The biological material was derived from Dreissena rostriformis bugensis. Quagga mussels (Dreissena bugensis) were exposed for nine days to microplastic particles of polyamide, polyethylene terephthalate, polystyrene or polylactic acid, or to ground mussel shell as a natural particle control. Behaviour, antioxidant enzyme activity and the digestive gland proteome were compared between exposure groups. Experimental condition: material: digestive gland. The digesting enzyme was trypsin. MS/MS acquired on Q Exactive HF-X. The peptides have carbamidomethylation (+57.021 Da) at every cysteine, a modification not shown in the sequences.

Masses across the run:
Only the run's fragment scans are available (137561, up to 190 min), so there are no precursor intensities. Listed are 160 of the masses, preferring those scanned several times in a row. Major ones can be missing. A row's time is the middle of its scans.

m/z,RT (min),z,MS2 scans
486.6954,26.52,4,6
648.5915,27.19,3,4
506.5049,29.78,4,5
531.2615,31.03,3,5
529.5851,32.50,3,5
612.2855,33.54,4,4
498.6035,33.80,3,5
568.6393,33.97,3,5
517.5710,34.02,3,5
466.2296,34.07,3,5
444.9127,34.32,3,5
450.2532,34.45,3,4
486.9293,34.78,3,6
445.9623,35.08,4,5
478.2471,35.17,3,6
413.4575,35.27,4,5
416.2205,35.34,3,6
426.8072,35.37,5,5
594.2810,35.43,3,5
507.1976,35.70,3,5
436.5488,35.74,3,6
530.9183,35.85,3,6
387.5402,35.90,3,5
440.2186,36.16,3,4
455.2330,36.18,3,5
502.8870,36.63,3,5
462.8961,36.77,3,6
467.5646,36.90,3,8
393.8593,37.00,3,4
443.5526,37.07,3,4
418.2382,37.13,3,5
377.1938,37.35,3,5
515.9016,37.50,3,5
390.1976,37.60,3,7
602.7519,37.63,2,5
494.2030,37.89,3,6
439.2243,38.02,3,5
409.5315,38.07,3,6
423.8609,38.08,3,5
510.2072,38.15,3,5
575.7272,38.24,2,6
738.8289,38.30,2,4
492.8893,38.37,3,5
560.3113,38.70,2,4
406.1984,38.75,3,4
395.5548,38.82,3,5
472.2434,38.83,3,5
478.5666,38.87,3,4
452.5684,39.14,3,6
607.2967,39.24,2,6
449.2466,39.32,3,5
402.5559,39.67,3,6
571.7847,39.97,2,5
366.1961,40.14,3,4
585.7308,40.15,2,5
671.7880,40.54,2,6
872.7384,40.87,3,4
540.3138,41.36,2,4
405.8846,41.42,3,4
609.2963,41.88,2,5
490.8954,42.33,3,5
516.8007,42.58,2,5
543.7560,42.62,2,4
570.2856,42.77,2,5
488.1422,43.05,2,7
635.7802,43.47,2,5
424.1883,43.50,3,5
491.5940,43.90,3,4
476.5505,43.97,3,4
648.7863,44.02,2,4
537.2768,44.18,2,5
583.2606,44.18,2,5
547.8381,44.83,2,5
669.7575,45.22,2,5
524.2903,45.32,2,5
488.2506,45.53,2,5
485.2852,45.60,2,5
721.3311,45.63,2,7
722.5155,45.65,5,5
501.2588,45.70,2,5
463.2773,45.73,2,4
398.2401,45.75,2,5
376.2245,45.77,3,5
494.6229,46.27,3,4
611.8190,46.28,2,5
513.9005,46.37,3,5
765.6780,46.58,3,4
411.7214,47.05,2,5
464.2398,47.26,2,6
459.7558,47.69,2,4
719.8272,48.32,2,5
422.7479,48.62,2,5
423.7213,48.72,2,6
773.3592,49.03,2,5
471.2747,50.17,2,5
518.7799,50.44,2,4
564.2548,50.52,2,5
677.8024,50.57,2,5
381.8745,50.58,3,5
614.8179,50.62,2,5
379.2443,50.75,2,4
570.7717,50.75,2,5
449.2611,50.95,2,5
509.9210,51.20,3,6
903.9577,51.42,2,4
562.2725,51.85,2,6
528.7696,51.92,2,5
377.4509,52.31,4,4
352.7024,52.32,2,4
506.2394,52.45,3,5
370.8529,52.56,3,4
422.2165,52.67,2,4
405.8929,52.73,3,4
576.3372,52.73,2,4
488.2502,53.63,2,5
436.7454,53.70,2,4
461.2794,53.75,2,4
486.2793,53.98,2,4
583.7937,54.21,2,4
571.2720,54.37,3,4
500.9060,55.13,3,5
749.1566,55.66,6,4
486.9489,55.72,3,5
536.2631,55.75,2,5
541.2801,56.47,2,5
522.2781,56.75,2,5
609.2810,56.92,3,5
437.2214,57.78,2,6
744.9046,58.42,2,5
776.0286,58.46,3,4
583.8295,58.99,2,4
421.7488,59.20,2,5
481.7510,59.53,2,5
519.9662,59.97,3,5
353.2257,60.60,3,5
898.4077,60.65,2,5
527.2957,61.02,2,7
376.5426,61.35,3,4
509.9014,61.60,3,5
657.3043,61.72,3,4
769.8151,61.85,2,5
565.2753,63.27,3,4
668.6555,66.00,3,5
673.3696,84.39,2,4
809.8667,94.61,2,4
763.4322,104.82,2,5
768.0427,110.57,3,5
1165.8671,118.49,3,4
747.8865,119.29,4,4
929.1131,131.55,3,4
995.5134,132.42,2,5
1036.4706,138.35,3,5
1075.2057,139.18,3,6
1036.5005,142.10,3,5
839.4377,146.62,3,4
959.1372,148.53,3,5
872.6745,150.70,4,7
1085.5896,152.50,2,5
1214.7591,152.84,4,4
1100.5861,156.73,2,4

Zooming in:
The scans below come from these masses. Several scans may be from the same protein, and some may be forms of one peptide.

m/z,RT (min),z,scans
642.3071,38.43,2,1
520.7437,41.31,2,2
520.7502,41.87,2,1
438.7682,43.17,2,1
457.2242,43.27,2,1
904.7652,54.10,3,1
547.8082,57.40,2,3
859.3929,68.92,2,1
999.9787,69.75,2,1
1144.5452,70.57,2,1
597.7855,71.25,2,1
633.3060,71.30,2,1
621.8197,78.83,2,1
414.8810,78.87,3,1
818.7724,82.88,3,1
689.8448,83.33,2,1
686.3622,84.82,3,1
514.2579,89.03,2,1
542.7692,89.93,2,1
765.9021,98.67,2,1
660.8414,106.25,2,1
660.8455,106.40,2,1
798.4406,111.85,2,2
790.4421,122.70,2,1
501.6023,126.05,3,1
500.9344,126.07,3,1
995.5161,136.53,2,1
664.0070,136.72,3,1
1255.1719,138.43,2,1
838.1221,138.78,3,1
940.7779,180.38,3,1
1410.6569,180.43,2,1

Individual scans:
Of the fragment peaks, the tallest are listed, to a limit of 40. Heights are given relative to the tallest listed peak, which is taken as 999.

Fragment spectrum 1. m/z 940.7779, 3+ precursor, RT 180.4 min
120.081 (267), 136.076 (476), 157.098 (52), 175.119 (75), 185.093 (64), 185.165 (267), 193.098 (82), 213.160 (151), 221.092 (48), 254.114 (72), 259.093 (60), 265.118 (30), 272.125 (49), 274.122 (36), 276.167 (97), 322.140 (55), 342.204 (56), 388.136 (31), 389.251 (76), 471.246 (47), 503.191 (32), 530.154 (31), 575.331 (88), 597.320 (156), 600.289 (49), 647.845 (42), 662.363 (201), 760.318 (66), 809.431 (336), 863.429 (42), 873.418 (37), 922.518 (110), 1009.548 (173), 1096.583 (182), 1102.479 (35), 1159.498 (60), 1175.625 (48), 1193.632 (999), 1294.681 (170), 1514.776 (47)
Shortlist:
1. VIEEECLNDGFGYTPSSLFSWLTR - near certain
Peak labels:
- y10, 1193.632
- Y immonium, 136.076
- y6, 809.431
- F immonium, 120.081
- a2, 185.165
- y5, 662.363
- y9, 1096.583
- y8, 1009.548
- y11, 1294.681
- y10(2+), 597.320
- b2, 213.160
- y7, 922.518
- y2, 276.167
- y4, 575.331
- GY-28 internal, 193.098
- y3, 389.251
- y1, 175.119
- PSS-18 internal, 254.114
- b6, 760.318
- PS internal, 185.093
- EE internal, 259.093
- b10, 1159.498
- b3, 342.204
- GYT internal, 322.140
- PS-28 internal, 157.098
- b5, 600.289
- PSS internal, 272.125
- y10-18, 1175.625
- GY internal, 221.092
- y13, 1514.776
- b4, 471.246
- y11(2+), 647.845
- CL internal, 274.122
- b9, 1102.479
- CLND internal, 503.191
- EEE internal, 388.136
- YT internal, 265.118

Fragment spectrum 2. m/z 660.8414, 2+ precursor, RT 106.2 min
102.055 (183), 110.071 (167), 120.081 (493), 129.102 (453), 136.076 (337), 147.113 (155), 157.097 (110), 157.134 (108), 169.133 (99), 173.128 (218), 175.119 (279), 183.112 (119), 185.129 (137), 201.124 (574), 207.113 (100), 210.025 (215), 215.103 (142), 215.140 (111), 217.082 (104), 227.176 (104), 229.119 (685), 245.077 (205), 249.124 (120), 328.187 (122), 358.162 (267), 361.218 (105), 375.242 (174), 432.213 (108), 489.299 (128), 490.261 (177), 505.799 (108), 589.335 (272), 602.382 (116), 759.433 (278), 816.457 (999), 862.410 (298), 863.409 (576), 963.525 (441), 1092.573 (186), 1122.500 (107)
Shortlist:
1. LDEFGGLVDTVR - near certain
Peak labels:
- y8, 816.457
- b2, 229.119
- a2, 201.124
- F immonium, 120.081
- y9, 963.525
- y1, 175.119
- y7, 759.433
- y5, 589.335
- b3, 358.162
- DE internal, 245.077
- y10, 1092.573
- E immonium, 102.055
- y4, 490.261
- y3, 375.242
- VD internal, 215.103
- LVD internal, 328.187
- DT internal, 217.082

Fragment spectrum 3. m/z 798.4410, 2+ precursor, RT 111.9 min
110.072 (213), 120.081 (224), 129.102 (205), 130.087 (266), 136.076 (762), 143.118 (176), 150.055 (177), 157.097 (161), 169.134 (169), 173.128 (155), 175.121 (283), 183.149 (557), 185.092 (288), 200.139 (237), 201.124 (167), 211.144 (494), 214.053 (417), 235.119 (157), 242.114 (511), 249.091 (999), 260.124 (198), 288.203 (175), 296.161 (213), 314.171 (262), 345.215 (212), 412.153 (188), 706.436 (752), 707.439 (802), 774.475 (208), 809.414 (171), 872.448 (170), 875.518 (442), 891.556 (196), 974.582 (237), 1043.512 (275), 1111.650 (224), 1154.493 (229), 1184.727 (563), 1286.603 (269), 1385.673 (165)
Shortlist:
1. TM[+15.9949]YPIVTGTSVLGLK - very likely
Peak labels:
- b2, 249.091
- Y immonium, 136.076
- y12, 1184.727
- TGT-18 internal, 242.114
- y9, 875.518
- b2-64, 185.092
- y1-17, 130.087
- y10, 974.582
- y8, 774.475
- y1-18, 129.102
- TGT internal, 260.124
- b3, 412.153

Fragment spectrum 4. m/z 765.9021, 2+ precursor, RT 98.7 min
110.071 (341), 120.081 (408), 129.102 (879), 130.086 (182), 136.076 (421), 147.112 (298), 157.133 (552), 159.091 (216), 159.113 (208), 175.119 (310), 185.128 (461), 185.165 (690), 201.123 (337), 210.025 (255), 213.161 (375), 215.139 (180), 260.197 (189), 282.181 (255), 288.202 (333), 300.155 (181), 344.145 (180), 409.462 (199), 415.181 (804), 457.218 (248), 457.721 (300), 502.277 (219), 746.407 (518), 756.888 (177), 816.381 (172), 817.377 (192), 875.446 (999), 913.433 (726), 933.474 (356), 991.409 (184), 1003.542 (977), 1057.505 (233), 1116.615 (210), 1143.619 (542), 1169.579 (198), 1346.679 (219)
Shortlist:
1. ALDDIKESIEELR - near certain
Peak labels:
- y7, 875.446
- y8, 1003.542
- b4, 415.181
- a2, 157.133
- y6, 746.407
- b2, 185.128
- SI internal, 201.123
- y2, 288.202
- y1, 175.119
- y11, 1346.679
- y8(2+), 502.277
- y9, 1116.615
- b3, 300.155
- LDD internal, 344.145

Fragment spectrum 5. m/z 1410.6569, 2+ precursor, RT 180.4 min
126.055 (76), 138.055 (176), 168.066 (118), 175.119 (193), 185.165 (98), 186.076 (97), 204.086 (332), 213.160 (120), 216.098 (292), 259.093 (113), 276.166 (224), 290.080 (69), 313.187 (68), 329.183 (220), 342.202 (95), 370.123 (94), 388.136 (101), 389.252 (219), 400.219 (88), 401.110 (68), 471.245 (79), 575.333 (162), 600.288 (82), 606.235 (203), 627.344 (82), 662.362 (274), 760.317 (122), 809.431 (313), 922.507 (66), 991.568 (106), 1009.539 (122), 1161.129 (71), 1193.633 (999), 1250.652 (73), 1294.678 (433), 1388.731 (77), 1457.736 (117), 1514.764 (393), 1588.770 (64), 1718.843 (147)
Same neutral mass as scan 1, at another charge and at about the same time. Shared peaks include that scan's y4, y5, y6, y7, y8, y10, y11 and y13.
Shortlist:
1. VIEEECLNDGFGYTPSSLFSWLTR - near certain
Peak labels:
- y10, 1193.633
- y11, 1294.678
- y13, 1514.764
- y6, 809.431
- y5, 662.362
- y2, 276.166
- y3, 389.252
- y1, 175.119
- y4, 575.333
- y15, 1718.843
- y8, 1009.539
- b6, 760.317
- b2, 213.160
- y12, 1457.736
- EE internal, 259.093
- EEE internal, 388.136
- a2, 185.165
- b3, 342.202
- EEE-18 internal, 370.123
- b5, 600.288
- b4, 471.245
- EC internal, 290.080
- y7, 922.507

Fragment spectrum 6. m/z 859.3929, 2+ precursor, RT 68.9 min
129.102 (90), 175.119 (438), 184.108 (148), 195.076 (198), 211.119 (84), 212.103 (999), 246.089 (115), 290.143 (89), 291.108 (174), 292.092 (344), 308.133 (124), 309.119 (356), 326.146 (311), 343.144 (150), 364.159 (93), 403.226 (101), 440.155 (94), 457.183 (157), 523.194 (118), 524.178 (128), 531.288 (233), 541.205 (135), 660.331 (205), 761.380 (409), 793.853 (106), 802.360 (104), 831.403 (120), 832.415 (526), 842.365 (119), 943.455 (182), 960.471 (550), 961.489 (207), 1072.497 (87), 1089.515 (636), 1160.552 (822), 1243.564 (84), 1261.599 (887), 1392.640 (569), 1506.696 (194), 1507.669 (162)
Shortlist:
1. NPNM[+15.9949]TAE[+14.0157]QAAEQLDR - likely
Peak labels:
- b2, 212.103
- y12, 1392.640
- y1, 175.119
- b3-17, 309.119
- b3, 326.146
- y4, 531.288
- y5, 660.331
- b2-17, 195.076
- y13, 1506.696
- a2, 184.108
- b3-18, 308.133
- y14-17(2+), 793.853
- y14(2+), 802.360
- y3, 403.226
- y2, 290.143

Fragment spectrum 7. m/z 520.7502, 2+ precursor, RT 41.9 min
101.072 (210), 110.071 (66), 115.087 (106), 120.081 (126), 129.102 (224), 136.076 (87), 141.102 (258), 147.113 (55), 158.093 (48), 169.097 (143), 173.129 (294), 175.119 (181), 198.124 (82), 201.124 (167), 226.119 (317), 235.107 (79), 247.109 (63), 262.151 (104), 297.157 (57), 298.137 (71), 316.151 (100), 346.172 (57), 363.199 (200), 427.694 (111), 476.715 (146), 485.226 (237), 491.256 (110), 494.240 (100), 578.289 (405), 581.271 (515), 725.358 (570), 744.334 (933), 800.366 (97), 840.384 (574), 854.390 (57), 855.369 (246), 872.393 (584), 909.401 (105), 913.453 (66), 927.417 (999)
Shortlist:
1. APQYSMTSR - very likely
Peak labels:
- y6, 744.334
- y7, 872.393
- y5, 581.271
- PQ internal, 226.119
- a2, 141.102
- y7-17, 855.369
- y8(2+), 485.226
- Q immonium, 101.072
- y3, 363.199
- y1, 175.119
- y8-17(2+), 476.715
- b2, 169.097
- y7-18(2+), 427.694
- y2, 262.151
- y4, 494.240
- Y immonium, 136.076
- PQ-28 internal, 198.124
- b3, 297.157
- y3-17, 346.172
- y7-18, 854.390
- y1-17, 158.093

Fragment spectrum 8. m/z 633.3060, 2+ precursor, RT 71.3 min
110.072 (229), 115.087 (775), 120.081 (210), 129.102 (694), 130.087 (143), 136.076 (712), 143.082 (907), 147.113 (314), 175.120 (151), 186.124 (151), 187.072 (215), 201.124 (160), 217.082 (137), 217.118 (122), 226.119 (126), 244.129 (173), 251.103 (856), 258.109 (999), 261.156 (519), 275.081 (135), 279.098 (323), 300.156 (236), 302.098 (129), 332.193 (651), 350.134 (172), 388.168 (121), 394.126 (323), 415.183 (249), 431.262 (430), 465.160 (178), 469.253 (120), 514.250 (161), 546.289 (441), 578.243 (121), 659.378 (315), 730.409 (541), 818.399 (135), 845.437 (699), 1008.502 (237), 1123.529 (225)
Shortlist:
1. AADYDALDVANK - near certain
Peak labels:
- b3, 258.109
- b2, 143.082
- DY-28 internal, 251.103
- a2, 115.087
- Y immonium, 136.076
- y8, 845.437
- y1-18, 129.102
- y3, 332.193
- y7, 730.409
- y2, 261.156
- y5, 546.289
- y4, 431.262
- DY internal, 279.098
- DYD internal, 394.126
- y6, 659.378
- y1, 147.113
- DALD internal, 415.183
- y9, 1008.502
- DAL internal, 300.156
- y10, 1123.529
- AD internal, 187.072
- ADYD internal, 465.160
- y2-17, 244.129
- ADY internal, 350.134
- y1-17, 130.087

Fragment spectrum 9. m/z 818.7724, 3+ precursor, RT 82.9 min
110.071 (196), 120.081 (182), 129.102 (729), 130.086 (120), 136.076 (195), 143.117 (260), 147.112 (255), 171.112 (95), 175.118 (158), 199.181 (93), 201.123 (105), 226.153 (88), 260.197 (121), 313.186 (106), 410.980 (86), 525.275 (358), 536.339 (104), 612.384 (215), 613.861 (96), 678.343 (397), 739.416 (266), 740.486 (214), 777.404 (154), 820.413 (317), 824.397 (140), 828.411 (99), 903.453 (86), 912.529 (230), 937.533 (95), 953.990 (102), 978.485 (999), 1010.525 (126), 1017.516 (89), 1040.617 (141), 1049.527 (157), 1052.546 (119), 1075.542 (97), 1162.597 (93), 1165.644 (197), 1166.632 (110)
Shortlist: not identified

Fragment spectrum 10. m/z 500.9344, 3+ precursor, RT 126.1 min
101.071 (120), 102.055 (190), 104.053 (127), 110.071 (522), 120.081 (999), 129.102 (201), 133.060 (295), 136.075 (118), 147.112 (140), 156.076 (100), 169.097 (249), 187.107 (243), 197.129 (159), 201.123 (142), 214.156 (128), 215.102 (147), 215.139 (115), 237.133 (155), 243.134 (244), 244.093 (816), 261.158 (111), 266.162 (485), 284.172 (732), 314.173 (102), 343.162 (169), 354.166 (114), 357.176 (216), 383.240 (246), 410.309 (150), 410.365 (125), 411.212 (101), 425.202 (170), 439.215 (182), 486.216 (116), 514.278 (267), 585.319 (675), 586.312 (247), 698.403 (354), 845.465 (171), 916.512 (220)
Shortlist:
1. VDQLEAFIAMVHK - near certain
Peak labels:
- F immonium, 120.081
- DQ internal, 244.093
- y2, 284.172
- y5, 585.319
- H immonium, 110.071
- y2-18, 266.162
- y6, 698.403
- y4, 514.278
- y3, 383.240
- LE internal, 243.134
- a2, 187.107
- y8, 916.512
- DQL internal, 357.176
- y1-18, 129.102
- E immonium, 102.055
- b4-17, 439.215
- y7, 845.465
- b3, 343.162
- VH internal, 237.133
- b2, 215.102
- y1, 147.112
- M immonium, 104.053
- Q immonium, 101.071
- DQLE internal, 486.216
- LE-28 internal, 215.139
- FI internal, 261.158
- LEA internal, 314.173

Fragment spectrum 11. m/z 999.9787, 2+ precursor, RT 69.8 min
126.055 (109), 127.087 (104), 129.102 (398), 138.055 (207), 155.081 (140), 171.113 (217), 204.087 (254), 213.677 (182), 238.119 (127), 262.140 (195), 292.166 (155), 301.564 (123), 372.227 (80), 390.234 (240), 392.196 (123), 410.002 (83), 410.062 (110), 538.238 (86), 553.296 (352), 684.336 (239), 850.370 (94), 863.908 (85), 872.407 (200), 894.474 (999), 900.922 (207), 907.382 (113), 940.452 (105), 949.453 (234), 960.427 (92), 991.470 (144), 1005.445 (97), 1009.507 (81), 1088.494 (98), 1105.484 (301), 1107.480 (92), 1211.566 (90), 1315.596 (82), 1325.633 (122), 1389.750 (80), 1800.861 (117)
Shortlist:
1. TPGPGTYNTTDPIMYKDK - near certain
Peak labels:
- y7, 894.474
- y1-18, 129.102
- y4, 553.296
- b11, 1105.484
- y3, 390.234
- y5, 684.336
- y17(2+), 949.453
- a2, 171.113
- y16(2+), 900.922
- y15(2+), 872.407
- y2, 262.140
- YK internal, 292.166
- precursor-17(2+), 991.470
- PG internal, 155.081
- b3-18, 238.119
- b5-18, 392.196
- y11, 1325.633
- y16, 1800.861
- y17-18(2+), 940.452
- PG-28 internal, 127.087
- y15-17(2+), 863.908
- b13, 1315.596
- y8, 1009.507
- y3-18, 372.227

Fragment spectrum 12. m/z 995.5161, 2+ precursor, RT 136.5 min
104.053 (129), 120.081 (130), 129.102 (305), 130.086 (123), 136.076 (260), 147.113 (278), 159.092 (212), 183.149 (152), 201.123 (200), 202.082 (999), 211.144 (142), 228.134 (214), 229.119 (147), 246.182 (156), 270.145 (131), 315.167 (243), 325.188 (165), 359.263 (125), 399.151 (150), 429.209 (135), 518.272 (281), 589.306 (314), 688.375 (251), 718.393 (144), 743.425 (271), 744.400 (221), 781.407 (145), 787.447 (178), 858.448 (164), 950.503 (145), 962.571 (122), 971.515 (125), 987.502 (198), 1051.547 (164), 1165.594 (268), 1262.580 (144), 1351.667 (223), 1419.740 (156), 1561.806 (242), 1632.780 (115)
Shortlist:
1. SNINPLWNTYVVAGWQK - near certain
Peak labels:
- b2, 202.082
- y5, 589.306
- y1-18, 129.102
- y4, 518.272
- y1, 147.113
- y10, 1165.594
- Y immonium, 136.076
- y6, 688.375
- b3, 315.167
- y13, 1561.806
- y11, 1351.667
- NI internal, 228.134
- W immonium, 159.092
- y7, 787.447
- INP internal, 325.188
- y9, 1051.547
- PL-28 internal, 183.149
- y13(2+), 781.407
- y8, 950.503
- PL internal, 211.144
- b4, 429.209
- y1-17, 130.086

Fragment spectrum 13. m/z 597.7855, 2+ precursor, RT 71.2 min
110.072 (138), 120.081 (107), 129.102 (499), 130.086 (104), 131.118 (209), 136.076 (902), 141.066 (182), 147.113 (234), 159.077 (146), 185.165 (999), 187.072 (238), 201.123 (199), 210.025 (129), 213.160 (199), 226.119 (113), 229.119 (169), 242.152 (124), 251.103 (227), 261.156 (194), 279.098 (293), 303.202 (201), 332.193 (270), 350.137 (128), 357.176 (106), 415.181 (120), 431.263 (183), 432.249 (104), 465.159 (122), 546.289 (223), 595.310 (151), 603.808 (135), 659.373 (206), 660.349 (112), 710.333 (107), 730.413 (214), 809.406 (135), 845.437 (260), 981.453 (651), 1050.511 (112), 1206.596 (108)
Relative to scan 8, the neutral mass is about 71.04 Da lighter. Shared peaks include that scan's y1, y2, y3, y4, y5, y6, y7 and y8. Moved by the same mass: scan 8's b3 to 187.072 (b2 here).
Shortlist:
1. ADYDALDVANK - near certain
Peak labels:
- Y immonium, 136.076
- y1-18, 129.102
- y3, 332.193
- y8, 845.437
- b2, 187.072
- y1, 147.113
- y5, 546.289
- y7, 730.413
- y6, 659.373
- y2, 261.156
- y4, 431.263
- a2, 159.077
- b3, 350.137
- b4, 465.159
- DALD internal, 415.181
- y1-17, 130.086

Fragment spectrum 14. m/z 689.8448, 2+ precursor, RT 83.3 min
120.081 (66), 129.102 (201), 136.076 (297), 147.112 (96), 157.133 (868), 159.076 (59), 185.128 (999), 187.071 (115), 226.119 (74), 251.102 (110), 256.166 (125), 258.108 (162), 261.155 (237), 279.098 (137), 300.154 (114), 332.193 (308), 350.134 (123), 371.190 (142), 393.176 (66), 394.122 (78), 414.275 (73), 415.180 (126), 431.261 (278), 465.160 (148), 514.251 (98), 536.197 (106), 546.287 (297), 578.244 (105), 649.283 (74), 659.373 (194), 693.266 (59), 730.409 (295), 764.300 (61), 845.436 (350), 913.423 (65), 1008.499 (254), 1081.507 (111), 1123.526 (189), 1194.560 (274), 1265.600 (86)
Relative to scan 8, the neutral mass is about 113.08 Da heavier. Shared peaks include scan 8's y3, y4, y5, y6, y7, y8, y9 and y10. Shifted by that mass: that scan's b2 to 256.166 (b3 here), b3 to 371.190 (b4 here).
Shortlist:
1. LAADYDALDVANK - near certain
Peak labels:
- b2, 185.128
- a2, 157.133
- y8, 845.436
- y3, 332.193
- Y immonium, 136.076
- y5, 546.287
- y7, 730.409
- y4, 431.261
- y11, 1194.560
- y9, 1008.499
- y2, 261.155
- y1-18, 129.102
- y6, 659.373
- y10, 1123.526
- AAD internal, 258.108
- ADYD internal, 465.160
- b4, 371.190
- DY internal, 279.098
- DALD internal, 415.180
- b3, 256.166
- ADY internal, 350.134
- AD internal, 187.071
- DAL internal, 300.154
- DY-28 internal, 251.102
- y1, 147.112
- y12, 1265.600
- DYD internal, 394.122
- b6, 649.283
- AD-28 internal, 159.076

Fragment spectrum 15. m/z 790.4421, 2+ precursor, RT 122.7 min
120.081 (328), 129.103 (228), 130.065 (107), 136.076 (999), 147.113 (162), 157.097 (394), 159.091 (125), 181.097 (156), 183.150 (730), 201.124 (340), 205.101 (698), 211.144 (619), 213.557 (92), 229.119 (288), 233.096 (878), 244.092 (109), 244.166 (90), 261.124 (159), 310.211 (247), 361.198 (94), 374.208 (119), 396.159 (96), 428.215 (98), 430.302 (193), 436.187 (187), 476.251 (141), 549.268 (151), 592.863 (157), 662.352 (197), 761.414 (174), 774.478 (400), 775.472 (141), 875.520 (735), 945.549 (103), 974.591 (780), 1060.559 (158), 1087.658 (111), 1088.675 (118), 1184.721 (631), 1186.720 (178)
Compared with scan 3, the neutral mass is about 16.00 Da lighter. The peaks in common include scan 3's y8, y9, y10 and y12. Moved by the same mass: that scan's b2 to 233.096, b3 to 396.159.
Shortlist:
1. TMYPIVTGTSVLGLK - near certain
Peak labels:
- Y immonium, 136.076
- b2, 233.096
- y10, 974.591
- y9, 875.520
- PI-28 internal, 183.150
- a2, 205.101
- y12, 1184.721
- PI internal, 211.144
- y8, 774.478
- VT internal, 201.124
- PIV internal, 310.211
- y1-18, 129.103
- y4, 430.302
- y1, 147.113
- YP internal, 261.124
- y12(2+), 592.863
- YPI internal, 374.208
- y11, 1087.658
- b3, 396.159

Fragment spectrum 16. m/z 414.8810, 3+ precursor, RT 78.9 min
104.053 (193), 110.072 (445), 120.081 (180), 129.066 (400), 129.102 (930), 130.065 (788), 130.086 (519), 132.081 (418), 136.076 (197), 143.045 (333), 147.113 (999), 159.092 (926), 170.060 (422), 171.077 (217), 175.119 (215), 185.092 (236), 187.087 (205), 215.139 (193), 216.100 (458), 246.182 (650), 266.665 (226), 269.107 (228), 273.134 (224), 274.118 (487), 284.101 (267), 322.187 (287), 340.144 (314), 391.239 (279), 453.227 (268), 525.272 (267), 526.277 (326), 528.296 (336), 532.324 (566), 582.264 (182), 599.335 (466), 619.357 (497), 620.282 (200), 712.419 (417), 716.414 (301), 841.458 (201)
Shortlist:
1. TNWEIAHMIK - near certain
Peak labels:
- y1, 147.113
- y1-18, 129.102
- W immonium, 159.092
- y1-17, 130.086
- y5, 599.335
- b2, 216.100
- H immonium, 110.072
- y6, 712.419
- y4, 528.296
- AHM internal, 340.144
- IAH internal, 322.187
- y3, 391.239
- IAHM internal, 453.227
- y7, 841.458
- M immonium, 104.053

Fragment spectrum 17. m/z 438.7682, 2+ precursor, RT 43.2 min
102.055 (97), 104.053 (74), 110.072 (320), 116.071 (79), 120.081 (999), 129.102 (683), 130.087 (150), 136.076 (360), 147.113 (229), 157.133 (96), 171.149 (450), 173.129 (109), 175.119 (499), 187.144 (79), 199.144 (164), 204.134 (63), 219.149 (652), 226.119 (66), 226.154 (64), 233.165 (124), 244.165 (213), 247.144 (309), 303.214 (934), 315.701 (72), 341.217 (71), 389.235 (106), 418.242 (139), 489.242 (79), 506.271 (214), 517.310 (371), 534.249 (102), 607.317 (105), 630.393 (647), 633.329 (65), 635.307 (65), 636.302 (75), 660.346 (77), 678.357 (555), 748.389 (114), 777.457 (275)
Shortlist:
1. VFIVDKR - near certain
Peak labels:
- F immonium, 120.081
- y2, 303.214
- a2, 219.149
- y5, 630.393
- y1, 175.119
- y4, 517.310
- b2, 247.144
- y6, 777.457
- y3, 418.242
- y6(2+), 389.235
- y5(2+), 315.701

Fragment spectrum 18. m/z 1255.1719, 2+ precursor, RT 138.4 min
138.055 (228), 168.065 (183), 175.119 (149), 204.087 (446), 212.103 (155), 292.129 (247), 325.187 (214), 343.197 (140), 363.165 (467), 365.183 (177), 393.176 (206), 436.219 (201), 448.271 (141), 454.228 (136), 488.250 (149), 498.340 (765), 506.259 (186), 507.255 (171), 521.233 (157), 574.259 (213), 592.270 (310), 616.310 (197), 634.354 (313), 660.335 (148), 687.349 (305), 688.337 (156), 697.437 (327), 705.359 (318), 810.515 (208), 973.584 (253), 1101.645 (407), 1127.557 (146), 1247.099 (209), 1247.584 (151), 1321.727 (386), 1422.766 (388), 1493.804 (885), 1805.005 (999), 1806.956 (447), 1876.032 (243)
Shortlist:
1. IGTAYQAPTIATGYGAYIAQPLLR - near certain
Peak labels:
- y17, 1805.005
- y14, 1493.804
- y4, 498.340
- AYQ internal, 363.165
- y10, 1101.645
- y13, 1422.766
- y12, 1321.727
- y6, 697.437
- b7, 705.359
- b7-18, 687.349
- y8, 973.584
- YQ internal, 292.129
- y18, 1876.032
- b4-18, 325.187
- y7, 810.515
- GTAY internal, 393.176
- b6-18, 616.310
- b5, 506.259
- b7-17, 688.337
- b5-18, 488.250
- y1, 175.119
- b4, 343.197

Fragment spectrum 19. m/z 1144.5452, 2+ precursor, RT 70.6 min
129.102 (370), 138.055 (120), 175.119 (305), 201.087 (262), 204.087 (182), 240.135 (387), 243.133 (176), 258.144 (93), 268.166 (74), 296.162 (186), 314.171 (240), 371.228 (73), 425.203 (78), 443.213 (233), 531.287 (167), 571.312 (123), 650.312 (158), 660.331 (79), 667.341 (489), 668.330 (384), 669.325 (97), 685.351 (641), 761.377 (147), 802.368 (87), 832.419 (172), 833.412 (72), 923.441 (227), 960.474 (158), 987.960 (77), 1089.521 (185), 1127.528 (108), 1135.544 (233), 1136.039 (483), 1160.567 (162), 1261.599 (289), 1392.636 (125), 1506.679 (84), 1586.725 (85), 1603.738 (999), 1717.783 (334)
Shortlist:
1. EALEKNPNM[+15.9949]TAE[+14.0157]QAAEQLDR - likely
Peak labels:
- y14, 1603.738
- b6, 685.351
- b6-18, 667.341
- precursor-17(2+), 1136.039
- EK-18 internal, 240.135
- b6-17, 668.330
- y15, 1717.783
- y1, 175.119
- b2, 201.087
- b3, 314.171
- b4, 443.213
- precursor-18(2+), 1135.544
- y16(2+), 923.441
- b3-18, 296.162
- LE internal, 243.133
- y4, 531.287
- y12, 1392.636
- b5, 571.312
- y10-17, 1127.528
- EK internal, 258.144
- y14(2+), 802.368
- y14-17, 1586.725
- y13, 1506.679
- y5, 660.331
- b4-18, 425.203
- y17(2+), 987.960
- LEK internal, 371.228

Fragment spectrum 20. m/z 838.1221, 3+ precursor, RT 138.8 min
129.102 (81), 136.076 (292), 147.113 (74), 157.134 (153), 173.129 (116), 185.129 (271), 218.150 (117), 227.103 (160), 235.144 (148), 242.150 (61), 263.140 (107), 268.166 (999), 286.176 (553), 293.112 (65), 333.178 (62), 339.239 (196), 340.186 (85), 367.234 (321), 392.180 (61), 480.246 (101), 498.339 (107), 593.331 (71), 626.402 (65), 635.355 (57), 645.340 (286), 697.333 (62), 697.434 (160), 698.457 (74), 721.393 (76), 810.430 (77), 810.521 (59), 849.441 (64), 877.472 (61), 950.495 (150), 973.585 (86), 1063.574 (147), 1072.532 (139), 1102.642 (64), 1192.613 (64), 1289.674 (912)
Shortlist:
1. IGTAYQAPTIATGYGAYIAQPLLR as its M+3 isotope - toss-up
Peak labels:
- Y immonium, 136.076
- y6, 697.434
- y4, 498.339
- y8, 973.585
- y5, 626.402
- y7, 810.521

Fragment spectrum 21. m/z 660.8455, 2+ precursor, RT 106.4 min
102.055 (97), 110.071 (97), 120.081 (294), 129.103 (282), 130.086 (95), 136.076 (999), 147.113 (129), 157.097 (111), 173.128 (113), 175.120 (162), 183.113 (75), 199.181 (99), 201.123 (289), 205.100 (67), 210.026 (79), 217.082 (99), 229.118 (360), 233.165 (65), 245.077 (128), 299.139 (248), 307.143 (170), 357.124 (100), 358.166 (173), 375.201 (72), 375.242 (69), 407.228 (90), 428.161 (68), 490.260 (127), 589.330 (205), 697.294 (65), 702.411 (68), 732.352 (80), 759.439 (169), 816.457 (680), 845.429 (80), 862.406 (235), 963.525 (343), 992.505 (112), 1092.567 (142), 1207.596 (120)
The same precursor as scan 2 and at about the same time. Shared peaks include scan 2's y1, y3, y4, y5, y7, y8, y9 and y10.
Shortlist:
1. LDEFGGLVDTVR - near certain
Peak labels:
- y8, 816.457
- b2, 229.118
- y9, 963.525
- F immonium, 120.081
- a2, 201.123
- y5, 589.330
- b3, 358.166
- y7, 759.439
- y1, 175.120
- y10, 1092.567
- DE internal, 245.077
- y4, 490.260
- y11, 1207.596
- DT internal, 217.082
- E immonium, 102.055
- b7, 732.352
- FGGL internal, 375.201
- y3, 375.242
- y6, 702.411

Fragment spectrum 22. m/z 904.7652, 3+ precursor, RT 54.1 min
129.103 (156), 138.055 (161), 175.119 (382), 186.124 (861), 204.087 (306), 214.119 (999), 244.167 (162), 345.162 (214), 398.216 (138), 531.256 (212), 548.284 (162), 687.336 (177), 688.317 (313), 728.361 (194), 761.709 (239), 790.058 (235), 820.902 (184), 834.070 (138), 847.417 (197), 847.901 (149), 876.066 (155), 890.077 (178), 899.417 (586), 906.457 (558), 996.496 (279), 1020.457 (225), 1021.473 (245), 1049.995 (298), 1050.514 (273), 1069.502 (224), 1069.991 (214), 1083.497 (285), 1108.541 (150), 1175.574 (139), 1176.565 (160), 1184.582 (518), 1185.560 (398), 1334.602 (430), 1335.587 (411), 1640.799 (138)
Shortlist:
1. NVMPGDTTQKPGPGAHQPESVWNHK - toss-up
Peak labels:
- b2, 214.119
- a2, 186.124
- y22(2+), 1184.582
- y8, 996.496
- y22(3+), 790.058
- b3, 345.162
- y15(2+), 820.902
- y1-18, 129.103
- y22-18(2+), 1175.574
- y15, 1640.799
- y3, 398.216

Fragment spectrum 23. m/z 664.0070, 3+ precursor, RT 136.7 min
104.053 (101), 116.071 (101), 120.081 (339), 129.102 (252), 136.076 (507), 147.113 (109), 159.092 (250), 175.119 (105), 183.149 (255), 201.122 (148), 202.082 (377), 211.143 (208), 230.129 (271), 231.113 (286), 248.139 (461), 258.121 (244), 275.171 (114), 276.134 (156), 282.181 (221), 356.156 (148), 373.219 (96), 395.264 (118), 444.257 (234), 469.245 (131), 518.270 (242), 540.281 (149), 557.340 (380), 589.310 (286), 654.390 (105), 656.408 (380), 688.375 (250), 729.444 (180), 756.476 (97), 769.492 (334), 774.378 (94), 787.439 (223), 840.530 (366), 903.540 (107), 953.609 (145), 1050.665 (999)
Same neutral mass as scan 12, at another charge and at about the same time. Shared peaks include scan 12's b2, y1, y4, y5, y6 and y7.
Shortlist:
1. SNINPLWNTYVVAGWQK - very likely
Peak labels:
- Y immonium, 136.076
- b2, 202.082
- y5, 589.310
- y1-18, 129.102
- W immonium, 159.092
- y6, 688.375
- y4, 518.270
- y7, 787.439
- y2, 275.171
- y1, 147.113

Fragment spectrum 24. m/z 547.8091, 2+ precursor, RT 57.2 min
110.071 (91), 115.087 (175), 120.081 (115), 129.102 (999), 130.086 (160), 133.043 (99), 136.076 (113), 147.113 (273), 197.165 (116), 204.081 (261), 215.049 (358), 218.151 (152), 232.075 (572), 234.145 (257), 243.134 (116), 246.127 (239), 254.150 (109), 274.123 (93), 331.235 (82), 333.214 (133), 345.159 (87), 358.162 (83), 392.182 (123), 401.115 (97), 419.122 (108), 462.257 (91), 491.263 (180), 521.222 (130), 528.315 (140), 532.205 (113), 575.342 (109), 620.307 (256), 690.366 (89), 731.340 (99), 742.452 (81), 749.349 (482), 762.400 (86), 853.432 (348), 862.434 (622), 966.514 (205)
Shortlist:
1. KLYDIEVSK - near certain
Peak labels:
- y1-18, 129.102
- y7, 853.432
- y1, 147.113
- y2, 234.145
- y8, 966.514
- y1-17, 130.086
- y3, 333.214
- YDIE internal, 521.222
- LYD internal, 392.182
- Y immonium, 136.076
- y5, 575.342
- y4, 462.257
- y6, 690.366
- b6, 762.400
- DIE internal, 358.162

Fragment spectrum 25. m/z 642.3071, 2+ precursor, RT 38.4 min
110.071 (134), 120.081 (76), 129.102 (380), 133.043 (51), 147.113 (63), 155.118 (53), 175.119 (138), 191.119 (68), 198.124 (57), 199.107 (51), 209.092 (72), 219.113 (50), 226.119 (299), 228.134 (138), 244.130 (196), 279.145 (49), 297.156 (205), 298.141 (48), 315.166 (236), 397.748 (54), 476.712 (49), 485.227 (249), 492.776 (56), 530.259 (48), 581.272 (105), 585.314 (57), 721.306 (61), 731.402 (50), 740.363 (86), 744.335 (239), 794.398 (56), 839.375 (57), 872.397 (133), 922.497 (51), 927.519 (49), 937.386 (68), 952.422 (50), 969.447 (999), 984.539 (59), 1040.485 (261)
Against scan 7, this peptide measures about 243.11 Da heavier. Recurring here: scan 7's y1, y5, y6, y7 and y8(2+).
Shortlist:
1. DKAPQYSMTSR - near certain
Peak labels:
- y8, 969.447
- b2-18, 226.119
- y9, 1040.485
- y8(2+), 485.227
- y6, 744.335
- b3, 315.166
- b3-18, 297.156
- b2, 244.130
- y1, 175.119
- y7, 872.397
- y5, 581.272
- y8-17, 952.422
- y8-17(2+), 476.712
- b3-17, 298.141

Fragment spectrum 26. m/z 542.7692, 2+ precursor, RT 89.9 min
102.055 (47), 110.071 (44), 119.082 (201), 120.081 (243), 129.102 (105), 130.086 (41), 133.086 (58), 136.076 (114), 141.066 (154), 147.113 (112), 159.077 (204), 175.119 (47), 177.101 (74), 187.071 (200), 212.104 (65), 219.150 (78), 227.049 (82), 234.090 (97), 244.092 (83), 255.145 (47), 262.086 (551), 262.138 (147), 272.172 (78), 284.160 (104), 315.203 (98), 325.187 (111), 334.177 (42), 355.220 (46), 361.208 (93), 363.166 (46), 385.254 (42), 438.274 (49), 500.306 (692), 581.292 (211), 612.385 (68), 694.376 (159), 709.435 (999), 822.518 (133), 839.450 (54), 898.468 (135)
Shortlist:
1. GEGFLGYVDK - near certain
Peak labels:
- F immonium, 120.081
- y5, 581.292
- a2, 159.077
- b2, 187.071
- y6, 694.376
- y2, 262.138
- y8, 898.468
- Y immonium, 136.076
- y1, 147.113
- y1-18, 129.102
- y3, 361.208
- b3, 244.092
- E immonium, 102.055
- LGY internal, 334.177
- y1-17, 130.086
Likely also present: TCIPNILPR (2+, m/z 542.30): y1 175.119, b2 262.086, y2 272.172, y3 385.254, y5 612.385, y6 709.435, y7 822.518

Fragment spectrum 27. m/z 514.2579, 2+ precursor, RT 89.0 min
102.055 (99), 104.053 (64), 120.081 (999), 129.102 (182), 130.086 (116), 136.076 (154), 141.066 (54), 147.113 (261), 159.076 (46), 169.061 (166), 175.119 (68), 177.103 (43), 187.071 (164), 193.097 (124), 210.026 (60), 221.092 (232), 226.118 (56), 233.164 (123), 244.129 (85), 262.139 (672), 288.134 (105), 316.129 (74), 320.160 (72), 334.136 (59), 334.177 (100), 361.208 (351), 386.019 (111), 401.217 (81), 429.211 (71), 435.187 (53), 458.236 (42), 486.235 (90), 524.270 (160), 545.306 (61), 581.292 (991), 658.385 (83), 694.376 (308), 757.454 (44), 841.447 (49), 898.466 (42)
Compared with scan 26, the neutral mass is about 57.02 Da lighter. Recurring here: that scan's y1, y2, y3, y5, y6 and y8. Shifted by that mass: that scan's b3 to 187.071 (b2 here).
Shortlist:
1. EGFLGYVDK - near certain
Peak labels:
- F immonium, 120.081
- y5, 581.292
- y2, 262.139
- y3, 361.208
- y6, 694.376
- y1, 147.113
- GY internal, 221.092
- y1-18, 129.102
- b2-18, 169.061
- b2, 187.071
- y4, 524.270
- Y immonium, 136.076
- GY-28 internal, 193.097
- y1-17, 130.086
- LGY internal, 334.177
- a1, 102.055
- b5-18, 486.235
- y2-18, 244.129
- b3-18, 316.129
- GYV internal, 320.160
- b4-18, 429.211
- b3, 334.136
- GYVD internal, 435.187
- y7, 841.447
- a2, 159.076
- y8, 898.466

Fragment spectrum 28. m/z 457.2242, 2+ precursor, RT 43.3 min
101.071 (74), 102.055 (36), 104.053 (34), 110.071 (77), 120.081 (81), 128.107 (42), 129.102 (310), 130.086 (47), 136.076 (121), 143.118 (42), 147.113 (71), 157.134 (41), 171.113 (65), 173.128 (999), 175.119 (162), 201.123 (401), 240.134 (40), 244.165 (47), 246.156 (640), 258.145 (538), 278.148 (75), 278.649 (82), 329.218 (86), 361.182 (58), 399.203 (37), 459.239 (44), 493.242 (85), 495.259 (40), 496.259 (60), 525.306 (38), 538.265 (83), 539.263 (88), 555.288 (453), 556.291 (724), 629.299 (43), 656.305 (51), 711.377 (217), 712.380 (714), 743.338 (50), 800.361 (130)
Shortlist:
1. LGSYGSMAK - near certain
Peak labels:
- b3, 258.145
- y2-17, 201.123
- y1-18, 129.102
- y8, 800.361
- Y immonium, 136.076
- y5, 493.242
- y1, 147.113
- b2, 171.113
- y6, 656.305
- y7, 743.338
- y1-17, 130.086
- a2, 143.118
- b3-18, 240.134
- M immonium, 104.053

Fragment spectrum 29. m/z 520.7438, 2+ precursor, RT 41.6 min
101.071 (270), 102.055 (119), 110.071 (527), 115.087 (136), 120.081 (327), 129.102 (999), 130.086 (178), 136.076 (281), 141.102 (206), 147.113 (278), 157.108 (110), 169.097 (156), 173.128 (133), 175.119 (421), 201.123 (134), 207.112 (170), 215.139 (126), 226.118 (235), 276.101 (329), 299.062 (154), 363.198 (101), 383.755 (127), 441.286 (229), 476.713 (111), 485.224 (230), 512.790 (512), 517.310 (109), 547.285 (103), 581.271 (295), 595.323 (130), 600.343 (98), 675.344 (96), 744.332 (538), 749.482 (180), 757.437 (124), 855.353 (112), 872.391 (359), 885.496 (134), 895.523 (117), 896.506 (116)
Same precursor as scan 7 and at about the same time. Recurring here: scan 7's b2, y1, y3, y5, y6, y7 and y8(2+).
Shortlist:
1. APQYSMTSR - near certain
Peak labels:
- y6, 744.332
- y1, 175.119
- y7, 872.391
- y5, 581.271
- Y immonium, 136.076
- Q immonium, 101.071
- y8(2+), 485.224
- a2, 141.102
- b2, 169.097
- y8-17(2+), 476.713
- y1-18, 157.108
- y3, 363.198

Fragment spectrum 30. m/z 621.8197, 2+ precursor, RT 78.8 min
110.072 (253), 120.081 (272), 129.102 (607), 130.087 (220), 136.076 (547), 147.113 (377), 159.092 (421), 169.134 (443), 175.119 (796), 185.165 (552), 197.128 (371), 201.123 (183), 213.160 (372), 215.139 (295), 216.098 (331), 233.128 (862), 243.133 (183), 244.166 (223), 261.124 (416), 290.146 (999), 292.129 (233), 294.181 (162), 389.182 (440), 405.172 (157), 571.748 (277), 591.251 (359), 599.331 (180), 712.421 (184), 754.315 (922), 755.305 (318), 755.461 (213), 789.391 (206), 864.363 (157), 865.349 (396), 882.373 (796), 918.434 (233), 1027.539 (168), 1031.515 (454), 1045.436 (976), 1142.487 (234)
Same neutral mass as scan 16, in a different charge state and at about the same time. The peaks in common include scan 16's b2, y1, y5 and y6.
Shortlist:
1. TNWEIAHMIK - very likely
Peak labels:
- y1-18, 129.102
- W immonium, 159.092
- y1, 147.113
- b2, 216.098
- H immonium, 110.072
- y1-17, 130.087
- y6, 712.421
- y5, 599.331
- y8, 1027.539
Likely also present: VPYQYWDDR (2+, m/z 621.28): y1 175.119, b2 197.128, y2 290.146, y3 405.172, y4 591.251, y5 754.315, y6 882.373, y7 1045.436, y8 1142.487

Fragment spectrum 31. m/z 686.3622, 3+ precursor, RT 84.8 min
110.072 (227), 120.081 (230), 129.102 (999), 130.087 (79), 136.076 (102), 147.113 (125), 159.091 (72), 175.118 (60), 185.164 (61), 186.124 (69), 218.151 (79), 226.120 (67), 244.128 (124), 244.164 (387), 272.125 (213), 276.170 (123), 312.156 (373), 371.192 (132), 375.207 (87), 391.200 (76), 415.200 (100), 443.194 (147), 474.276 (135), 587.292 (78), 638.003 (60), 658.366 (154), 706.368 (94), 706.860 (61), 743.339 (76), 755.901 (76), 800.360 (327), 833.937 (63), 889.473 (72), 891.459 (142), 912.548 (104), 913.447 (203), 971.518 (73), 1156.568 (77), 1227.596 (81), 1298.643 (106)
Compared with scan 28, this peptide measures about 1143.63 Da heavier. Shared peaks include scan 28's y1, y7 and y8.
Shortlist:
1. FKDGVVLAADKLGSYGSMAK - near certain
Peak labels:
- y1-18, 129.102
- y8, 800.360
- F immonium, 120.081
- DGV internal, 272.125
- y9, 913.447
- y18(2+), 891.459
- DGVV internal, 371.192
- y1, 147.113
- b2, 276.170
- y13, 1298.643
- Y immonium, 136.076
- y14(2+), 706.368
- y12, 1227.596
- y1-17, 130.087
- y2, 218.151
- y11, 1156.568
- y15(2+), 755.901
- b3, 391.200
- y7, 743.339
- y17(2+), 833.937

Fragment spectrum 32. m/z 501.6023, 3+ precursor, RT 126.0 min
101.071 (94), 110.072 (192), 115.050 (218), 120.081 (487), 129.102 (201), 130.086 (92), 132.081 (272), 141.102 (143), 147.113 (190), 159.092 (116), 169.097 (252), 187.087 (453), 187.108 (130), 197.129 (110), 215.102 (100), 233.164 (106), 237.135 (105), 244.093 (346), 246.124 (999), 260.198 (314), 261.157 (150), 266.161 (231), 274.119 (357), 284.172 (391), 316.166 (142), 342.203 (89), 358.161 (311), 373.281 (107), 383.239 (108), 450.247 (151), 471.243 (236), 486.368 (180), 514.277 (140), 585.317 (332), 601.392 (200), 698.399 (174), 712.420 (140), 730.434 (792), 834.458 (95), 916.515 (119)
Shortlist:
1. VDQLEAFIAMVHK as its M+2 isotope - near certain
Peak labels:
- F immonium, 120.081
- y2, 284.172
- y5, 585.317
- y2-18, 266.161
- y1-18, 129.102
- H immonium, 110.072
- y1, 147.113
- y6, 698.399
- y8-17(2+), 450.247
- IAM internal, 316.166
- y4, 514.277
- a2, 187.108
- y8, 916.515
- y3, 383.239
- b2, 215.102
- Q immonium, 101.071
- y1-17, 130.086

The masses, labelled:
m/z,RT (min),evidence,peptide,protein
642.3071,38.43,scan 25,DKAPQYSMTSR,Outer dense fiber protein 3 (A0A9D4CL53)
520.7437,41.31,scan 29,APQYSMTSR,Outer dense fiber protein 3 (A0A9D4CL53)
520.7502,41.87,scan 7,APQYSMTSR,Outer dense fiber protein 3 (A0A9D4CL53)
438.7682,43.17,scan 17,VFIVDKR,Large ribosomal subunit protein uL23 N-terminal domain-containing protein (A0A9D4EG16)
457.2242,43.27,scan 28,LGSYGSMAK,Proteasome subunit beta (A0A9D3YU37)
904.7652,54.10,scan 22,NVMPGDTTQKPGPGAHQPESVWNHK (uncertain),"Outer dense fiber protein 3 (A0A9D4CL53), if the peptide is right"
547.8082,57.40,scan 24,KLYDIEVSK,Large ribosomal subunit protein uL23 N-terminal domain-containing protein (A0A9D4EG16)
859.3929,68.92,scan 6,NPNM[+15.9949]TAE[+14.0157]QAAEQLDR (uncertain),"Proteasome subunit beta (A0A9D3YU37), if the peptide is right"
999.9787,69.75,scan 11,TPGPGTYNTTDPIMYKDK,Outer dense fiber protein 3 (A0A9D4CL53)
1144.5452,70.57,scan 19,EALEKNPNM[+15.9949]TAE[+14.0157]QAAEQLDR (uncertain),"Proteasome subunit beta (A0A9D3YU37), if the peptide is right"
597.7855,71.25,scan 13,ADYDALDVANK,Large ribosomal subunit protein uL23 N-terminal domain-containing protein (A0A9D4EG16)
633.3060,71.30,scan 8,AADYDALDVANK,Large ribosomal subunit protein uL23 N-terminal domain-containing protein (A0A9D4EG16)
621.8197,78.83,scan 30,TNWEIAHMIK,Proteasome subunit beta (A0A9D3YU37)
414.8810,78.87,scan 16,TNWEIAHMIK,Proteasome subunit beta (A0A9D3YU37)
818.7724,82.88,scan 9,unlabelled,-
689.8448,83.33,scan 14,LAADYDALDVANK,Large ribosomal subunit protein uL23 N-terminal domain-containing protein (A0A9D4EG16)
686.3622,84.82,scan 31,FKDGVVLAADKLGSYGSMAK,Proteasome subunit beta (A0A9D3YU37)
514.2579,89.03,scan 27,EGFLGYVDK,Proteasome subunit beta (A0A9D3YU37)
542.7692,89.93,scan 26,GEGFLGYVDK,Proteasome subunit beta (A0A9D3YU37)
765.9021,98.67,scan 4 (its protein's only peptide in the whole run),ALDDIKESIEELR,Exonuclease domain-containing protein (A0A9D4QQ55) (rests on one peptide)
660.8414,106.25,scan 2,LDEFGGLVDTVR,Biogenesis of lysosome-related organelles complex 1 subunit 4 (A0A9D4E3W8)
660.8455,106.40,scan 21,LDEFGGLVDTVR,Biogenesis of lysosome-related organelles complex 1 subunit 4 (A0A9D4E3W8)
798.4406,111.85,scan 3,TM[+15.9949]YPIVTGTSVLGLK,Proteasome subunit beta (A0A9D3YU37)
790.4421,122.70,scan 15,TMYPIVTGTSVLGLK,Proteasome subunit beta (A0A9D3YU37)
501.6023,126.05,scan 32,VDQLEAFIAMVHK as its M+2 isotope,Biogenesis of lysosome-related organelles complex 1 subunit 4 (A0A9D4E3W8)
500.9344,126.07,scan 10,VDQLEAFIAMVHK,Biogenesis of lysosome-related organelles complex 1 subunit 4 (A0A9D4E3W8)
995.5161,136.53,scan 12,SNINPLWNTYVVAGWQK,Proteasome subunit beta (A0A9D3YU37)
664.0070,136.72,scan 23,SNINPLWNTYVVAGWQK,Proteasome subunit beta (A0A9D3YU37)
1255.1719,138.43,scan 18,IGTAYQAPTIATGYGAYIAQPLLR,Proteasome subunit beta (A0A9D3YU37)
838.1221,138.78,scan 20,IGTAYQAPTIATGYGAYIAQPLLR as its M+3 isotope (uncertain),"Proteasome subunit beta (A0A9D3YU37), if the peptide is right"
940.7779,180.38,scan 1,VIEEECLNDGFGYTPSSLFSWLTR,Proteasome subunit beta (A0A9D3YU37)
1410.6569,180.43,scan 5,VIEEECLNDGFGYTPSSLFSWLTR,Proteasome subunit beta (A0A9D3YU37)

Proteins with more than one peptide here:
- Scans 1, 3, 5, 12, 15, 16, 18, 23, 26, 27, 28, 30 and 31: 9 peptides of Proteasome subunit beta (DPMN_066479, A0A9D3YU37, Dreissena polymorpha). These scans cover residues 37-71, 107-130, 137-187 and 243-252 of its 255 residues. Scans 6, 19 and 20 may belong here too.
- Scans 2, 10, 21 and 32: 2 peptides of Biogenesis of lysosome-related organelles complex 1 subunit 4 (DPMN_173331, A0A9D4E3W8, Dreissena polymorpha). These scans cover residues 51-62 and 90-102 of its 189 residues.
- Scans 7, 11, 25 and 29: 3 peptides of Outer dense fiber protein 3 (DPMN_052261, A0A9D4CL53, Dreissena polymorpha). These scans cover residues 176-202 of its 252 residues. Scan 22 may belong here too.
- Scans 8, 13, 14, 17 and 24: 5 peptides of Large ribosomal subunit protein uL23 N-terminal domain-containing protein (DPMN_178957, A0A9D4EG16, Dreissena polymorpha). These scans cover residues 111-117, 129-137 and 154-166 of its 170 residues.